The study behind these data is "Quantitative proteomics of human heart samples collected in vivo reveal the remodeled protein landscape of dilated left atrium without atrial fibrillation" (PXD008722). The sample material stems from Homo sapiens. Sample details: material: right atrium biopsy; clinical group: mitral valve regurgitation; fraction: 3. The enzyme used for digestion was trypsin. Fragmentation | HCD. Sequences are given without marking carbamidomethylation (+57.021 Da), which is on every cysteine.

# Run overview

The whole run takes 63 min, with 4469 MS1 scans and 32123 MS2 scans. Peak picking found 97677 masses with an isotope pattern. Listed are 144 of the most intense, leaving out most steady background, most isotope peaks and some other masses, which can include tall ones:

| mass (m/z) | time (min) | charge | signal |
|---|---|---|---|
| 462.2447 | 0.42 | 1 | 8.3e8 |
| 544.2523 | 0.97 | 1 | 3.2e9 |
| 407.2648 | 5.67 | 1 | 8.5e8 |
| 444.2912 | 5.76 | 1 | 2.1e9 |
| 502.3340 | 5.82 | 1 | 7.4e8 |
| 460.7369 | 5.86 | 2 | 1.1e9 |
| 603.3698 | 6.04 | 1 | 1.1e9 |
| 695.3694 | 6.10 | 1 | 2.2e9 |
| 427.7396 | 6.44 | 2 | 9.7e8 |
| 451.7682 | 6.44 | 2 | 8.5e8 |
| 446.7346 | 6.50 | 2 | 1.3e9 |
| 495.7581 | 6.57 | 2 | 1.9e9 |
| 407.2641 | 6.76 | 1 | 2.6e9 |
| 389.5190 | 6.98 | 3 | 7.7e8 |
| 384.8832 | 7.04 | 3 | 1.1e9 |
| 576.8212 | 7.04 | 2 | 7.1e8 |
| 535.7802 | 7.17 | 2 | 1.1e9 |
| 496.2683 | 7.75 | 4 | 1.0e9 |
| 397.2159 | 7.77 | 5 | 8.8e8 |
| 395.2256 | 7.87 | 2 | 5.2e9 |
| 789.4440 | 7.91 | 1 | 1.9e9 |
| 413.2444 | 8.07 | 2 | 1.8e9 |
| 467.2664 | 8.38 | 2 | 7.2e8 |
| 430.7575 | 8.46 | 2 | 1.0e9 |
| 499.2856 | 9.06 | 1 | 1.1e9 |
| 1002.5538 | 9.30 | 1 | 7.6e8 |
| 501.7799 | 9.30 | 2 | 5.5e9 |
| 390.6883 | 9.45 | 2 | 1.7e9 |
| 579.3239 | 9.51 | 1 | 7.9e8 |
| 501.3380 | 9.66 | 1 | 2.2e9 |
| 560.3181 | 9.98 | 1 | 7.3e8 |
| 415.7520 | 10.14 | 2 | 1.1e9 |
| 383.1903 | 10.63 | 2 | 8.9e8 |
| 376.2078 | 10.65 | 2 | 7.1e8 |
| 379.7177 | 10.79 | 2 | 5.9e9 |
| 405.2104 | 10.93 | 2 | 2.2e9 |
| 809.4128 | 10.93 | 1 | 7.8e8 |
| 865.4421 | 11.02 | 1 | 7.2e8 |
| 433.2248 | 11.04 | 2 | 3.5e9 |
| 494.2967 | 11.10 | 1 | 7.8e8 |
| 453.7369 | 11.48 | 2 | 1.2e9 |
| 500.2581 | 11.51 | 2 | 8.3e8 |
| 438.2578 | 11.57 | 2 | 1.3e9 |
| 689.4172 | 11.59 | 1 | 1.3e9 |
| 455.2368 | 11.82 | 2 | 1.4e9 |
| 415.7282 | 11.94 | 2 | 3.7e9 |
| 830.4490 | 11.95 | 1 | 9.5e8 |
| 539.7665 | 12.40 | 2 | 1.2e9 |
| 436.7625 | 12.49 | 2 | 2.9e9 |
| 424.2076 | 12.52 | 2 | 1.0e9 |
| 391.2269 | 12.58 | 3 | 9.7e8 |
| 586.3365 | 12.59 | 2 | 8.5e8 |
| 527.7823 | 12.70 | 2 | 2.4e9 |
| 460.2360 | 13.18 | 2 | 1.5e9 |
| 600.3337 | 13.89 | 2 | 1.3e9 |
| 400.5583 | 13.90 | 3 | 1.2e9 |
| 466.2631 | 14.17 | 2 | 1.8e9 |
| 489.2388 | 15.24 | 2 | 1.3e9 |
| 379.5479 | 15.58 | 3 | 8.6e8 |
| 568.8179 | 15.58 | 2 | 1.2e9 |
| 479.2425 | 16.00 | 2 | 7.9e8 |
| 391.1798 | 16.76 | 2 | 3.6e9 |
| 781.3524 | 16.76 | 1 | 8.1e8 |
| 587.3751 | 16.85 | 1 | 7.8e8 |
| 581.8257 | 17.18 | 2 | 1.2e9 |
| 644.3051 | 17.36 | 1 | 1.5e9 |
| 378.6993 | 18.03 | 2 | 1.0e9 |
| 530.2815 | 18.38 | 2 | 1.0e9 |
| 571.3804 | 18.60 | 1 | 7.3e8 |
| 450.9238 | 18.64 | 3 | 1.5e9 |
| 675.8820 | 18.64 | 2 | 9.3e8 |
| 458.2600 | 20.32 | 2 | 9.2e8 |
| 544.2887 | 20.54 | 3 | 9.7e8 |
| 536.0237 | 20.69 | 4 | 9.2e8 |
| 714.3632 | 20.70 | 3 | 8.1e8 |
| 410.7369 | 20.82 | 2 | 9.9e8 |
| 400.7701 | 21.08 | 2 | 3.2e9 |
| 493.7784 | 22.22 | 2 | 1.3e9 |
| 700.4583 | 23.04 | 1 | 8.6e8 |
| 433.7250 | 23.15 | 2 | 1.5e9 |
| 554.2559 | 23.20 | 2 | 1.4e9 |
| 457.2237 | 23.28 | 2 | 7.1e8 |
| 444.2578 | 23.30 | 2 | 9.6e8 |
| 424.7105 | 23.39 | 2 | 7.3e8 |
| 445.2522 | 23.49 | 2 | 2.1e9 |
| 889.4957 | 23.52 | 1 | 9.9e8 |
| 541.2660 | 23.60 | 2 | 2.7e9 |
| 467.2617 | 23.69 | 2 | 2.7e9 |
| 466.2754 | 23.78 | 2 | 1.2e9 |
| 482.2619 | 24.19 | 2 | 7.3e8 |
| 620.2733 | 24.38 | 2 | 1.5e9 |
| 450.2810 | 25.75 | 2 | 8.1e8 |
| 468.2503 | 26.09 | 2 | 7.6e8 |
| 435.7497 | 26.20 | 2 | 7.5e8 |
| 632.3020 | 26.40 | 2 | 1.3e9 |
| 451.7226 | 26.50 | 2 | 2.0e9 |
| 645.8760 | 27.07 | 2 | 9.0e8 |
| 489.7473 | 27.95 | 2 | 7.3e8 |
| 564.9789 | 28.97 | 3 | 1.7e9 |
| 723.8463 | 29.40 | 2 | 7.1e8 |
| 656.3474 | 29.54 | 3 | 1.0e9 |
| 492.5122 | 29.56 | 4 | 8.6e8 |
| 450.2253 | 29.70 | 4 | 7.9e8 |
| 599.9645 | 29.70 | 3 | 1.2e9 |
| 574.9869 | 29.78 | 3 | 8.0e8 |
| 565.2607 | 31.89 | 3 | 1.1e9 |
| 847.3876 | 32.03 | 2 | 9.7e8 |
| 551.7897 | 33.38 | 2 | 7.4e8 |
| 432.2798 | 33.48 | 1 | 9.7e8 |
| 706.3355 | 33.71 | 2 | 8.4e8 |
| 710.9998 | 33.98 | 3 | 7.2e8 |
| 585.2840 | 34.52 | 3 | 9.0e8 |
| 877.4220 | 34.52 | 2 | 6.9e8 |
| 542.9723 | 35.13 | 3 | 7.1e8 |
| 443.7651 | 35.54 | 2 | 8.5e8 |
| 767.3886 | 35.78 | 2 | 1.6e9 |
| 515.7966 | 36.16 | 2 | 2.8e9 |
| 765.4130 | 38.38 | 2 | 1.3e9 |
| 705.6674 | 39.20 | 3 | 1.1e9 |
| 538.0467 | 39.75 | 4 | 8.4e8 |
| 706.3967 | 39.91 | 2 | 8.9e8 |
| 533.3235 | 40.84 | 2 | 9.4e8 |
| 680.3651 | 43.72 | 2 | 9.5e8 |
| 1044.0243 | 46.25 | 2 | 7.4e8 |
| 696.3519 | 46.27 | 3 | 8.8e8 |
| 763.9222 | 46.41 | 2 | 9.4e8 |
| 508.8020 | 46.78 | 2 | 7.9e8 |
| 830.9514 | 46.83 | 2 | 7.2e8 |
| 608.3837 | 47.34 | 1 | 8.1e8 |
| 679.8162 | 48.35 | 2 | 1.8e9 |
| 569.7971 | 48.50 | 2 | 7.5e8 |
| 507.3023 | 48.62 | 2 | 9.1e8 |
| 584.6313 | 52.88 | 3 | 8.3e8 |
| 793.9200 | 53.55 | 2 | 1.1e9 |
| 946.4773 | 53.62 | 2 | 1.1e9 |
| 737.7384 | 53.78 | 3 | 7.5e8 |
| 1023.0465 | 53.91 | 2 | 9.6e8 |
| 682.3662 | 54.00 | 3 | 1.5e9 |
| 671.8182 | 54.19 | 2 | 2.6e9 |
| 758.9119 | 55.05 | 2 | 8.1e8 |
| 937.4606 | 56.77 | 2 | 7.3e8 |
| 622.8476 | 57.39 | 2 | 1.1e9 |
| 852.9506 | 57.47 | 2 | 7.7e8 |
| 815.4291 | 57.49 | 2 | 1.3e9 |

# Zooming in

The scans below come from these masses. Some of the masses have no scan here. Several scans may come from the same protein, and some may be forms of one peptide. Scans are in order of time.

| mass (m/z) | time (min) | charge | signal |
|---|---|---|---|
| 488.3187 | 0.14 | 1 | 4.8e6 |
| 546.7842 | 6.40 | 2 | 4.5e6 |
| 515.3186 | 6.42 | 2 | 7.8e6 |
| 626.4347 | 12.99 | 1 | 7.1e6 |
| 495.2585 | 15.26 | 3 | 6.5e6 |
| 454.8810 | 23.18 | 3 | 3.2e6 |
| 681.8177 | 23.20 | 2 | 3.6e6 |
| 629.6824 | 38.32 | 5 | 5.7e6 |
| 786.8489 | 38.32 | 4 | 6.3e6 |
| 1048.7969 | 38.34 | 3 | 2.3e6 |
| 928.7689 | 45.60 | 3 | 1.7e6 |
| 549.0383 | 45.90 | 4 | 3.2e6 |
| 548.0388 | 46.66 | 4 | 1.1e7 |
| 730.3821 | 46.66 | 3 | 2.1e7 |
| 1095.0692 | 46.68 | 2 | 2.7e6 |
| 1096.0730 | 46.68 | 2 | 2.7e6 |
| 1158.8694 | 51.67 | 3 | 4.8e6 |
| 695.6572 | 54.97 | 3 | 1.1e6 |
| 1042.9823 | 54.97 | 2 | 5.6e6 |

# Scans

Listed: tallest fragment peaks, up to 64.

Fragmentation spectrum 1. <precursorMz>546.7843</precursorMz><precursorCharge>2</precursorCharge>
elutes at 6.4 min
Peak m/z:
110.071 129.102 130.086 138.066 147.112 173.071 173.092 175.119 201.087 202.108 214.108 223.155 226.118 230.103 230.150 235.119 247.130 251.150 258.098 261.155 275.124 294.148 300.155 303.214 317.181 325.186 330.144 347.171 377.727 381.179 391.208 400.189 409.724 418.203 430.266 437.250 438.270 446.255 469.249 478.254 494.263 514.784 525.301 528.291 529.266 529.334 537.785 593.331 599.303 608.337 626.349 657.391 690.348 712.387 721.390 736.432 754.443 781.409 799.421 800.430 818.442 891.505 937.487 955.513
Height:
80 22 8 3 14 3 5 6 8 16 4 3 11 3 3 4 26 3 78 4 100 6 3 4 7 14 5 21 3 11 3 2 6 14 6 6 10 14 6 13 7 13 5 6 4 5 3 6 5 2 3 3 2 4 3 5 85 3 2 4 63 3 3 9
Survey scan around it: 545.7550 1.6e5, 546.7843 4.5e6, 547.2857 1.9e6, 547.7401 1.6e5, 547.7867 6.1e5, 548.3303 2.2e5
Best hit: HHPQVLSM(ox)K
Assignment confidence: confident, 99%
Peak identities: H immonium = 110.07, y1-H2O = 129.10, y1-NH3 = 130.09, y1 = 147.11, internal PQ = 226.12, y2-CH4SO = 230.15, internal HP = 235.12, a2 = 247.13, b2 = 275.12, y2 = 294.15, b5(2+) = 300.16, y3-CH4SO = 317.18, internal PQV = 325.19, y7-CH4SO(2+) = 377.73, y3 = 381.18, b7-H2O(2+) = 391.21, y7(2+) = 409.72, y4-CH4SO = 430.27, internal PQVL = 438.27, y8-CH4SO(2+) = 446.26, y8-H2O(2+) = 469.25, y8(2+) = 478.25, y4 = 494.26, precursor-CH4SO(2+) = 514.78, internal PQVLS = 525.30, y5-CH4SO = 529.33, y5 = 593.33, b5 = 599.30, y6-CH4SO = 657.39, b6 = 712.39, y6 = 721.39, y7-CH4SO = 754.44, b7-H2O = 781.41, b7 = 799.42, y7-H2O = 800.43, y7 = 818.44, y8-CH4SO = 891.51, y8-H2O = 937.49

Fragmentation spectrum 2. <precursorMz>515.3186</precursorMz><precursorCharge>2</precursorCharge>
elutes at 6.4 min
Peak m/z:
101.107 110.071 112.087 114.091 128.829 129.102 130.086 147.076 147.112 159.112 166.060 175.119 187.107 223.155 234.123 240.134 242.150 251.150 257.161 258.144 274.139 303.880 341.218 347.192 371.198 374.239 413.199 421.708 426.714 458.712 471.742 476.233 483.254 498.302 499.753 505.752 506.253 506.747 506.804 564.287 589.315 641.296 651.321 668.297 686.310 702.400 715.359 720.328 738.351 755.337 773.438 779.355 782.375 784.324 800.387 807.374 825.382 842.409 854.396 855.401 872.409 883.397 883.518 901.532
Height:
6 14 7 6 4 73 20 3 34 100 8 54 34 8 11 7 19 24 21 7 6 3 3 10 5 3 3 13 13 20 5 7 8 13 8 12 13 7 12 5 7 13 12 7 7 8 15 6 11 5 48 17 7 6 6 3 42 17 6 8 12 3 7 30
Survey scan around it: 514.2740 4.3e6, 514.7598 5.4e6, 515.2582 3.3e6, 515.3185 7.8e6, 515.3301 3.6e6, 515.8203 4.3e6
Best hit: KKALIEAEK
Assignment confidence: confident, 99%
Peak identities: a1 = 101.11, y1-H2O = 129.10, y1-NH3 = 130.09, y1 = 147.11, y2-H2O = 258.14, y3 = 347.19, y4 = 476.23, precursor-NH3(2+) = 506.80, y5 = 589.32, y6 = 702.40, y7 = 773.44, b8 = 883.52, y8 = 901.53

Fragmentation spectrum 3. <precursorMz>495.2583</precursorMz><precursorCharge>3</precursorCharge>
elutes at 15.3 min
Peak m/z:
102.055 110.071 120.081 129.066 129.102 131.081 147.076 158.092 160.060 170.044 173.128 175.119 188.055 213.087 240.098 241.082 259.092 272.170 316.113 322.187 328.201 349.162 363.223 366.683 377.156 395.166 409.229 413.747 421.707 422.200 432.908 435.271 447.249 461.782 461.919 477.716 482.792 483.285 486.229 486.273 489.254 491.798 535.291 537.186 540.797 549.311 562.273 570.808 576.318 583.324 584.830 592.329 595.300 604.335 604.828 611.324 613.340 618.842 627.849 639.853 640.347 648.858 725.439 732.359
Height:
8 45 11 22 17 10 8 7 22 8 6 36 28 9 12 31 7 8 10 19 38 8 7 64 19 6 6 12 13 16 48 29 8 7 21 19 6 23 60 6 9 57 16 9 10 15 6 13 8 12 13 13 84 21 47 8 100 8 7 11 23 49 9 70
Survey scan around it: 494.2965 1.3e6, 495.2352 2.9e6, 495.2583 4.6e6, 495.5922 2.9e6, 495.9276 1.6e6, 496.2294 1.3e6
Best hit: unknown

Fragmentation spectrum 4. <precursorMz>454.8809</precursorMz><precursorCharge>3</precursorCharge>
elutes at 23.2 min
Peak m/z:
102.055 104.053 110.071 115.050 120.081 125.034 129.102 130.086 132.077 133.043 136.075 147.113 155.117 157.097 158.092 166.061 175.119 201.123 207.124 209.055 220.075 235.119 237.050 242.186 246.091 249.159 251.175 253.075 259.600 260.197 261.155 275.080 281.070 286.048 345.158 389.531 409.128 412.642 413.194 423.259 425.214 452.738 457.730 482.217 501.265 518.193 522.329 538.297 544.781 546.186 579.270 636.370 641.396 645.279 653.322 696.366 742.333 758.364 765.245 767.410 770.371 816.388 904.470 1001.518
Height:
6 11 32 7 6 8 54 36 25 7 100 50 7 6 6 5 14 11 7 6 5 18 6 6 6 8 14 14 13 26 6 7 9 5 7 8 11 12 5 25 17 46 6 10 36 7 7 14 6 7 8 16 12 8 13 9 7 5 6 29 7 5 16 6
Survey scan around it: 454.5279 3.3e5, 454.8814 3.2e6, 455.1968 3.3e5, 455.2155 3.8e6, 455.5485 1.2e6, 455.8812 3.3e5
Best hit: NCSPHMNVYLK
Assignment confidence: confident, 99%
Peak identities: M immonium = 104.05, H immonium = 110.07, y1-H2O = 129.10, y1-NH3 = 130.09, C(cam) immonium = 133.04, Y immonium = 136.08, y1 = 147.11, internal PH-CO = 207.12, internal PH = 235.12, y2-H2O = 242.19, internal MN = 246.09, y2 = 260.20, b2 = 275.08, internal MNV = 345.16, b7-NH3(2+) = 412.64, y3 = 423.26, y7(2+) = 452.74, internal HMNV = 482.22, y8(2+) = 501.27, y4 = 522.33, y9(2+) = 544.78, internal PHMNV = 579.27, y5 = 636.37, internal PHMNVY = 742.33, y6 = 767.41, y7 = 904.47, y8 = 1001.52

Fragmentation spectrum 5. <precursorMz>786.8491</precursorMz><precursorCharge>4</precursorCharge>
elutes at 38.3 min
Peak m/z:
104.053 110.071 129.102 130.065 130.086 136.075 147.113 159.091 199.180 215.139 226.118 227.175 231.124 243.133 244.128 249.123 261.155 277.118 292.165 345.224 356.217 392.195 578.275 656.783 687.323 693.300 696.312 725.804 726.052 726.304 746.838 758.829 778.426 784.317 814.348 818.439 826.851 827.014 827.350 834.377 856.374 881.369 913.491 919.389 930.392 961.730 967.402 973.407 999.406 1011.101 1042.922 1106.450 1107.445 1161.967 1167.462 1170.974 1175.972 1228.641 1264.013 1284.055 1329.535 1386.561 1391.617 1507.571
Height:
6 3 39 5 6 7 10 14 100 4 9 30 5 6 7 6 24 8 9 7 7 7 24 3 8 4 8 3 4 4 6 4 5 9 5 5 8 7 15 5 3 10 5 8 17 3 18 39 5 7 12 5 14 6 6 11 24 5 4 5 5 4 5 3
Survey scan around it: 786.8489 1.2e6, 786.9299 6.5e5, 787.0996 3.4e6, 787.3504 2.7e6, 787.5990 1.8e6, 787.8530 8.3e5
Best hit: LIEFYKHESCGQCTPCREGVDWMNK
Assignment confidence: confident, 99%
Peak identities: M immonium = 104.05, H immonium = 110.07, y1-H2O = 129.10, y1-NH3 = 130.09, Y immonium = 136.08, y1 = 147.11, W immonium = 159.09, a2 = 199.18, internal IE-CO = 215.14, b2 = 227.18, internal IE = 243.13, y2-NH3 = 244.13, internal EF-CO = 249.12, y2 = 261.16, internal EF = 277.12, internal YK = 292.17, b3 = 356.22, y3 = 392.20, y4 = 578.28, y5 = 693.30, y11(2+) = 696.31, y19(3+) = 784.32, y20(3+) = 827.01, y20(3+) 13C = 827.35, b21(3+) = 856.37, y21(3+) = 881.37, b7-H2O = 913.49, y15(2+) = 919.39, y22(3+) = 930.39, y23(3+) = 973.41, y16(2+) = 999.41, y24(3+) = 1011.10, y17(2+) = 1042.92, y18(2+) = 1107.45, y19-NH3(2+) = 1167.46, y19(2+) = 1175.97, b21(2+) = 1284.06, y22-NH3(2+) = 1386.56, y11 = 1391.62

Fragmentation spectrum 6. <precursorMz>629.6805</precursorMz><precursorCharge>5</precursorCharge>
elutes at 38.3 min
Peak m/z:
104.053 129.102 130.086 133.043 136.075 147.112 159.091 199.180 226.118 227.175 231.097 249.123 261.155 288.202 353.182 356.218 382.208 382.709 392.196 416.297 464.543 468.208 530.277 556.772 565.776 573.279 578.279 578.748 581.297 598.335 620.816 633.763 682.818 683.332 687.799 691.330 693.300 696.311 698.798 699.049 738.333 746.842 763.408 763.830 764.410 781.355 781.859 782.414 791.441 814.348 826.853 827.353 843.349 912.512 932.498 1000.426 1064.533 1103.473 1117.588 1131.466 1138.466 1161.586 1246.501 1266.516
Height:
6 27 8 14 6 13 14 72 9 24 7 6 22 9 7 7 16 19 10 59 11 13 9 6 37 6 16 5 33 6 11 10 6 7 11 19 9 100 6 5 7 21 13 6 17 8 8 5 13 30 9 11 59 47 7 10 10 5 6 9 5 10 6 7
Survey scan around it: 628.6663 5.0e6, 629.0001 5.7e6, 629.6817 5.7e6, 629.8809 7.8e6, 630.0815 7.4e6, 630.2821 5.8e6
Same neutral mass as scan 5, in a different charge state and at about the same time. Shared peaks include scan 5's b2, b3, y1, y2, y3, y4, y5 and y11(2+).
Best hit: LIEFYKHESCGQCTPCREGVDWMNK
Assignment confidence: probable, 90%
Peak identities: M immonium = 104.05, y1-H2O = 129.10, y1-NH3 = 130.09, C(cam) immonium = 133.04, Y immonium = 136.08, y1 = 147.11, W immonium = 159.09, a2 = 199.18, b2 = 227.18, y2 = 261.16, b3 = 356.22, y3 = 392.20, y11(3+) = 464.54, b9-NH3(2+) = 565.78, y4 = 578.28, b11(2+) = 682.82, y11-NH3(2+) = 687.80, y5 = 693.30, y11(2+) = 696.31, b12-NH3(2+) = 738.33, b12(2+) = 746.84

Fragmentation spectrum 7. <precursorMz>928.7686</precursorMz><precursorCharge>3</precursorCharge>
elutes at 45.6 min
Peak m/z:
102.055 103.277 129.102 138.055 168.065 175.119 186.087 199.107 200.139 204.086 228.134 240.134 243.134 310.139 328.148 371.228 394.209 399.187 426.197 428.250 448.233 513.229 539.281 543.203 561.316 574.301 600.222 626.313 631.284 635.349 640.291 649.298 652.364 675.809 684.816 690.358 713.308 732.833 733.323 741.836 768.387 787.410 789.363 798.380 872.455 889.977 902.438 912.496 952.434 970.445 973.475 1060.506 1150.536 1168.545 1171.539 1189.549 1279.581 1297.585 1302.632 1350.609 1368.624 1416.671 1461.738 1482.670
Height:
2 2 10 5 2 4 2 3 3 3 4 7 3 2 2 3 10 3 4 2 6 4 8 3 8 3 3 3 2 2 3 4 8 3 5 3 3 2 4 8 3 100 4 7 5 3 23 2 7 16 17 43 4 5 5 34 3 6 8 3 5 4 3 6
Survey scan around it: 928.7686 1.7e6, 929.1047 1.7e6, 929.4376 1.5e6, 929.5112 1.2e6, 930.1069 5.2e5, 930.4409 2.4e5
Best hit: EKLGPQDSDPTEANLESADPELCIR
Assignment confidence: confident, 99%
Peak identities: a1 = 102.06, y1 = 175.12, internal AN = 186.09, internal PT = 199.11, internal NL-CO = 200.14, internal NL = 228.13, b2-H2O = 240.13, internal LE = 243.13, internal PTE-H2O = 310.14, internal PTE = 328.15, b3 = 371.23, y6(2+) = 394.21, internal PTEA = 399.19, b4 = 428.25, y3 = 448.23, internal PTEAN = 513.23, internal PQDSD = 543.20, y4 = 561.32, internal PTEANL = 626.31, b6-H2O = 635.35, b12-H2O(2+) = 640.29, b12(2+) = 649.30, b13-H2O(2+) = 675.81, b13(2+) = 684.82, y5 = 690.36, b14-H2O(2+) = 732.83, b14-NH3(2+) = 733.32, b14(2+) = 741.84, b7 = 768.39, y6 = 787.41, b15(2+) = 798.38, y7 = 902.44, b9-H2O = 952.43, b9 = 970.45, y8 = 973.48, y9 = 1060.51, b11-H2O = 1150.54, b11 = 1168.55, y10-H2O = 1171.54, y10 = 1189.55, b12-H2O = 1279.58, b12 = 1297.59, y11 = 1302.63, b13-H2O = 1350.61, b13 = 1368.62, y12 = 1416.67, b14 = 1482.67

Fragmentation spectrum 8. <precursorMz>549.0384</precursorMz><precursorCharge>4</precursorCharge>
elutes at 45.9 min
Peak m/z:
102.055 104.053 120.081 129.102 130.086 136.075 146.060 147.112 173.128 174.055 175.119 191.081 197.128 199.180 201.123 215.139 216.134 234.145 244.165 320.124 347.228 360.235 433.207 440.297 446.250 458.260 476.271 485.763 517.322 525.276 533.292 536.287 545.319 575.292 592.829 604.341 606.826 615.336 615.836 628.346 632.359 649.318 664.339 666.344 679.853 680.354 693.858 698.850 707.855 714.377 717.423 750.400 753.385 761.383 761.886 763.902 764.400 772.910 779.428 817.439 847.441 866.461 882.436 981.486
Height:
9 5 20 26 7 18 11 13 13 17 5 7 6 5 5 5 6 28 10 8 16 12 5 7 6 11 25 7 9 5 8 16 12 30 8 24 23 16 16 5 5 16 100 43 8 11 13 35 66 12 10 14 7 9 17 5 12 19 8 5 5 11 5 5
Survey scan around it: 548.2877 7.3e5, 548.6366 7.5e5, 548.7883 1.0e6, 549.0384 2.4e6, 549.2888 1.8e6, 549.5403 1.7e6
Best hit: FVRGDARPAEIDSLW(kyn)EISK
Assignment confidence: probable, 90%
Peak identities: E immonium = 102.06, F immonium = 120.08, y1-H2O = 129.10, y1-NH3 = 130.09, y1 = 147.11, internal SL-CO = 173.13, internal SL = 201.12, y2-H2O = 216.13, y2 = 234.15, internal W(kyn)E = 320.12, y3 = 347.23, internal LW(kyn)E = 433.21, y4-H2O = 458.26, y4 = 476.27, b9(2+) = 485.76, b5 = 575.29, b11(2+) = 606.83, y5-NH3 = 649.32, b12(2+) = 664.34, y5 = 666.34, b13-H2O(2+) = 698.85, b13(2+) = 707.86, b14(2+) = 764.40, y6 = 779.43, y7 = 866.46, y8 = 981.49

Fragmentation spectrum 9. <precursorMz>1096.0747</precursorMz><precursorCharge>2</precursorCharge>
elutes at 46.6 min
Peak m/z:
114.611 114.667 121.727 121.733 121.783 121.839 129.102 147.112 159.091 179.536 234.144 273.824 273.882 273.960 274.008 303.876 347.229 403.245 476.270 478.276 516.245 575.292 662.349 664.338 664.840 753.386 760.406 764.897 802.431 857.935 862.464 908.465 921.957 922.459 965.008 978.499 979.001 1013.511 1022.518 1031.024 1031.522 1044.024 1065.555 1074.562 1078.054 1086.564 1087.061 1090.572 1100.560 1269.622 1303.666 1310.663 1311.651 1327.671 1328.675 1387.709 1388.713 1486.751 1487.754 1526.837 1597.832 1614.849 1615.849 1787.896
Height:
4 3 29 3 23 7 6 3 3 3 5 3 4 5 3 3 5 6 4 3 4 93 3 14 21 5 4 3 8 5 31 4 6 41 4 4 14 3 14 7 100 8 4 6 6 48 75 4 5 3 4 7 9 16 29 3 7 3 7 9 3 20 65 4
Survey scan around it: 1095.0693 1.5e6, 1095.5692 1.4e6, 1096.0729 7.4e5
Best hit: FVRGDARPAEIDSLWEISK as its M+2 isotope
Assignment confidence: confident, 99%
Peak identities: y1-H2O = 129.10, y1 = 147.11, W immonium = 159.09, y2 = 234.14, y3 = 347.23, b3 = 403.25, y4 = 476.27, internal SLWE = 516.25, b5 = 575.29, y5 = 662.35, b12(2+) = 664.34, b12(2+) 13C = 664.84, b7 = 802.43, y7 = 862.46, b16(2+) = 921.96, b16(2+) 13C = 922.46, b17(2+) = 978.50, b17(2+) 13C = 979.00, b18-NH3(2+) = 1013.51, precursor-NH3(2+) = 1086.56, precursor-NH3(2+) 13C = 1087.06, y9 = 1090.57, b12 = 1327.67, b12 13C = 1328.68, y12 = 1387.71, y12 13C = 1388.71, y14 = 1614.85, y14 13C = 1615.85

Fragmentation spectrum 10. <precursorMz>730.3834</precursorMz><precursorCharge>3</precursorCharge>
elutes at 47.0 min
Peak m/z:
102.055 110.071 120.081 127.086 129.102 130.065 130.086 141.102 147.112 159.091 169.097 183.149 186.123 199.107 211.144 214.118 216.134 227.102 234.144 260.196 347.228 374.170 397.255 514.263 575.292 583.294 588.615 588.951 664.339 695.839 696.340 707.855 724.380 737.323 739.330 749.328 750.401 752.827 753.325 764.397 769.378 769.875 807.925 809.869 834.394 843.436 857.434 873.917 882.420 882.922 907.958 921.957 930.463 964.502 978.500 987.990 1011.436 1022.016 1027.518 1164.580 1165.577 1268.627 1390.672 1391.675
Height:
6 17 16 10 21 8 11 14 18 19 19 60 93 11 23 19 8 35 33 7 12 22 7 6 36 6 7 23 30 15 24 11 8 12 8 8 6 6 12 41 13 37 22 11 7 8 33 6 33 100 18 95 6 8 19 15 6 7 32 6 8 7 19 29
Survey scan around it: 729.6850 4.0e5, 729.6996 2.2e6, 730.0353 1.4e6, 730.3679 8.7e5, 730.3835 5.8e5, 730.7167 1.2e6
Compared with scan 8, the neutral mass is about 4.00 Da lighter. Shared peaks include that scan's b5, b12(2+), b13(2+), b14(2+), y1, y2 and y3.
Best hit: FVRGDARPAEIDSLWEISK
Assignment confidence: probable, 90%
Peak identities: E immonium = 102.06, F immonium = 120.08, y1-H2O = 129.10, y1-NH3 = 130.09, y1 = 147.11, W immonium = 159.09, y2-H2O = 216.13, y2 = 234.14, y3 = 347.23, b5 = 575.29, b12(2+) = 664.34, b13(2+) = 707.86, precursor-H2O(3+) = 724.38, b14(2+) = 764.40, y14(2+) = 807.93, b15(2+) = 857.43, b16(2+) = 921.96, b17(2+) = 978.50, b18(2+) = 1022.02
Probably co-isolated: NVPLPEFPEHPFQEEHLK [z=3] - b2 = 214.12, y2 = 260.20, y3 = 397.26, y7 = 930.46, y8 = 1027.52, y9 = 1164.58, y11 = 1390.67

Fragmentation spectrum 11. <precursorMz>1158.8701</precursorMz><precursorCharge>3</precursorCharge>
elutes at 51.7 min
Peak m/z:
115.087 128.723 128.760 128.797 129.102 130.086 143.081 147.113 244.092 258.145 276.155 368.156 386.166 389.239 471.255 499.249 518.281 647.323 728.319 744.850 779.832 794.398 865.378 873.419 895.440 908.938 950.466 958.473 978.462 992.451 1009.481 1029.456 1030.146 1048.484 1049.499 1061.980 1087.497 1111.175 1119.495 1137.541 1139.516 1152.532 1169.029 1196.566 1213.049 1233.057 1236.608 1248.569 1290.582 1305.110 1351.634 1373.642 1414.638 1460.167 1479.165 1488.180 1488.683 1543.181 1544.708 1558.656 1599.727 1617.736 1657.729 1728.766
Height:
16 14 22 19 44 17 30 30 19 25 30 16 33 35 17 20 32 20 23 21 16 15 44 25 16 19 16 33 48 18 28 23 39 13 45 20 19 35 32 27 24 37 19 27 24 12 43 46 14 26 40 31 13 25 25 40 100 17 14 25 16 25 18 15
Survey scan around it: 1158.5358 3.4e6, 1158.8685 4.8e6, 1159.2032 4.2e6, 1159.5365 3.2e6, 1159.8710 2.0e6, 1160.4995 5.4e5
Best hit: AAAGDLGGDHLAFSCDVAKEHDVQNTFEELEK as its M+1 isotope
Assignment confidence: confident, 99%
Peak identities: a2 = 115.09, y1-H2O = 129.10, y1-NH3 = 130.09, b2 = 143.08, y1 = 147.11, internal AGD = 244.09, y2-H2O = 258.15, y2 = 276.16, b5-H2O = 368.16, b5 = 386.17, y3 = 389.24, a6 = 471.26, b6 = 499.25, y4 = 518.28, y5 = 647.32, b9 = 728.32, y12(2+) = 744.85, b16(2+) = 779.83, y6 = 794.40, b10 = 865.38, y14(2+) = 873.42, y7 = 895.44, y15(2+) = 908.94, a11 = 950.47, y16(2+) = 958.47, b11 = 978.46, y8-NH3 = 992.45, y8 = 1009.48, b12 = 1049.50, b21(2+) = 1061.98, y29(3+) = 1087.50, y30(3+) = 1111.18, b22(2+) = 1119.50, y9 = 1137.54, y19(2+) = 1139.52, precursor-H2O(3+) = 1152.53, b23(2+) = 1169.03, b13 = 1196.57, y20(2+) = 1213.05, b24(2+) = 1233.06, y10 = 1236.61, y21(2+) = 1248.57, y22(2+) = 1305.11, y11 = 1351.63, y23(2+) = 1373.64, y26-H2O(2+) = 1479.17, y26(2+) = 1488.18, y12 = 1488.68, b29(2+) = 1543.18, y27(2+) = 1544.71, b16 = 1558.66, b30(2+) = 1599.73, y13 = 1617.74, b17 = 1657.73, b18 = 1728.77

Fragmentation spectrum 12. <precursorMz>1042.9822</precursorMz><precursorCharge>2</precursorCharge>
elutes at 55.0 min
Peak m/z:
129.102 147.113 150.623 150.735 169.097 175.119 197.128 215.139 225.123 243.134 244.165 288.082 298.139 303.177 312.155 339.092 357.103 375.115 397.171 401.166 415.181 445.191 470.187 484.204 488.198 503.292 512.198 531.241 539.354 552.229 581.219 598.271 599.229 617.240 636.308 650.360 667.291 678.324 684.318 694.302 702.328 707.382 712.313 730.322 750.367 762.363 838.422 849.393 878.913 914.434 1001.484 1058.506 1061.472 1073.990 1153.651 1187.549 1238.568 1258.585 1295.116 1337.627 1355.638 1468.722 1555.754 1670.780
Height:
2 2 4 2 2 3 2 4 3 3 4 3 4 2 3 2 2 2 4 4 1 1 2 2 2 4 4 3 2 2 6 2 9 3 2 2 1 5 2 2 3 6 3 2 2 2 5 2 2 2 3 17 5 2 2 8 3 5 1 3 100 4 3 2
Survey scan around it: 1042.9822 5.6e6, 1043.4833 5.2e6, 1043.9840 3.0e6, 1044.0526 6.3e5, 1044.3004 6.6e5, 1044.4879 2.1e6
Best hit: ELGDDSLPAEGYMGFSLGAR
Assignment confidence: confident, 99%
Peak identities: internal PA = 169.10, y1 = 175.12, a2 = 215.14, b2-H2O = 225.12, b2 = 243.13, internal GDD = 288.08, internal PAE = 298.14, y3 = 303.18, internal GDDS = 375.12, b4-H2O = 397.17, internal LGDD = 401.17, b4 = 415.18, y5 = 503.29, b5-H2O = 512.20, b6-H2O = 599.23, b6 = 617.24, y6 = 650.36, y13(2+) = 678.32, a7 = 702.33, y7 = 707.38, b7-H2O = 712.31, b7 = 730.32, y8 = 838.42, y9 = 1001.48, y10 = 1058.51, y11 = 1187.55, y12 = 1258.59, y13-H2O = 1337.63, y13 = 1355.64, y14 = 1468.72, y15 = 1555.75, y16 = 1670.78

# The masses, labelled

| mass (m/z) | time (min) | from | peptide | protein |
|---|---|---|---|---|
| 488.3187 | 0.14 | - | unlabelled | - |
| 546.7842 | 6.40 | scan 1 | HHPQVLSM(ox)K | ATIC |
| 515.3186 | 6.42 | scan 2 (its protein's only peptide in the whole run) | KKALIEAEK | ERLIN2 (rests on one peptide) |
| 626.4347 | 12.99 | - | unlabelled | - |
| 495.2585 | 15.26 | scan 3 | unlabelled | - |
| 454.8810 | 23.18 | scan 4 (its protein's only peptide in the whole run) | NCSPHMNVYLK | ENPP4 (rests on one peptide) |
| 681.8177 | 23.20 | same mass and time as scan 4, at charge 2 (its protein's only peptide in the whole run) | NCSPHMNVYLK | ENPP4 (rests on one peptide) |
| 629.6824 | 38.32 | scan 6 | LIEFYKHESCGQCTPCREGVDWMNK | NDUFV1 |
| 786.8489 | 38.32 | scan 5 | LIEFYKHESCGQCTPCREGVDWMNK | NDUFV1 |
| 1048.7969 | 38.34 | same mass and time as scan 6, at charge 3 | LIEFYKHESCGQCTPCREGVDWMNK | NDUFV1 |
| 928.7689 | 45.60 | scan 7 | EKLGPQDSDPTEANLESADPELCIR | INF2 |
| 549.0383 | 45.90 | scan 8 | FVRGDARPAEIDSLW(kyn)EISK | NDUFV1 |
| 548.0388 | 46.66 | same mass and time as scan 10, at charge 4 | FVRGDARPAEIDSLWEISK | NDUFV1 |
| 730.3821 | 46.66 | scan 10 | FVRGDARPAEIDSLWEISK | NDUFV1 |
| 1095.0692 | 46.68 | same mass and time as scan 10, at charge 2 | FVRGDARPAEIDSLWEISK | NDUFV1 |
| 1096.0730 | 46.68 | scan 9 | FVRGDARPAEIDSLWEISK as its M+2 isotope | NDUFV1 |
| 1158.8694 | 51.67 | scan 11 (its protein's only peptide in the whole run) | AAAGDLGGDHLAFSCDVAKEHDVQNTFEELEK as its M+1 isotope | CBR4 (rests on one peptide) |
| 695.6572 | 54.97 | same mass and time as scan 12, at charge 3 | ELGDDSLPAEGYMGFSLGAR | ANK3 |
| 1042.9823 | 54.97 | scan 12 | ELGDDSLPAEGYMGFSLGAR | ANK3 |

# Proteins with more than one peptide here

- Scans 5, 6, 8, 9 and 10: 2 peptides of NADH dehydrogenase [ubiquinone] flavoprotein 1, mitochondrial (NDUFV1, P49821). These scans cover residues 370-394 and 399-417 of its 464 residues.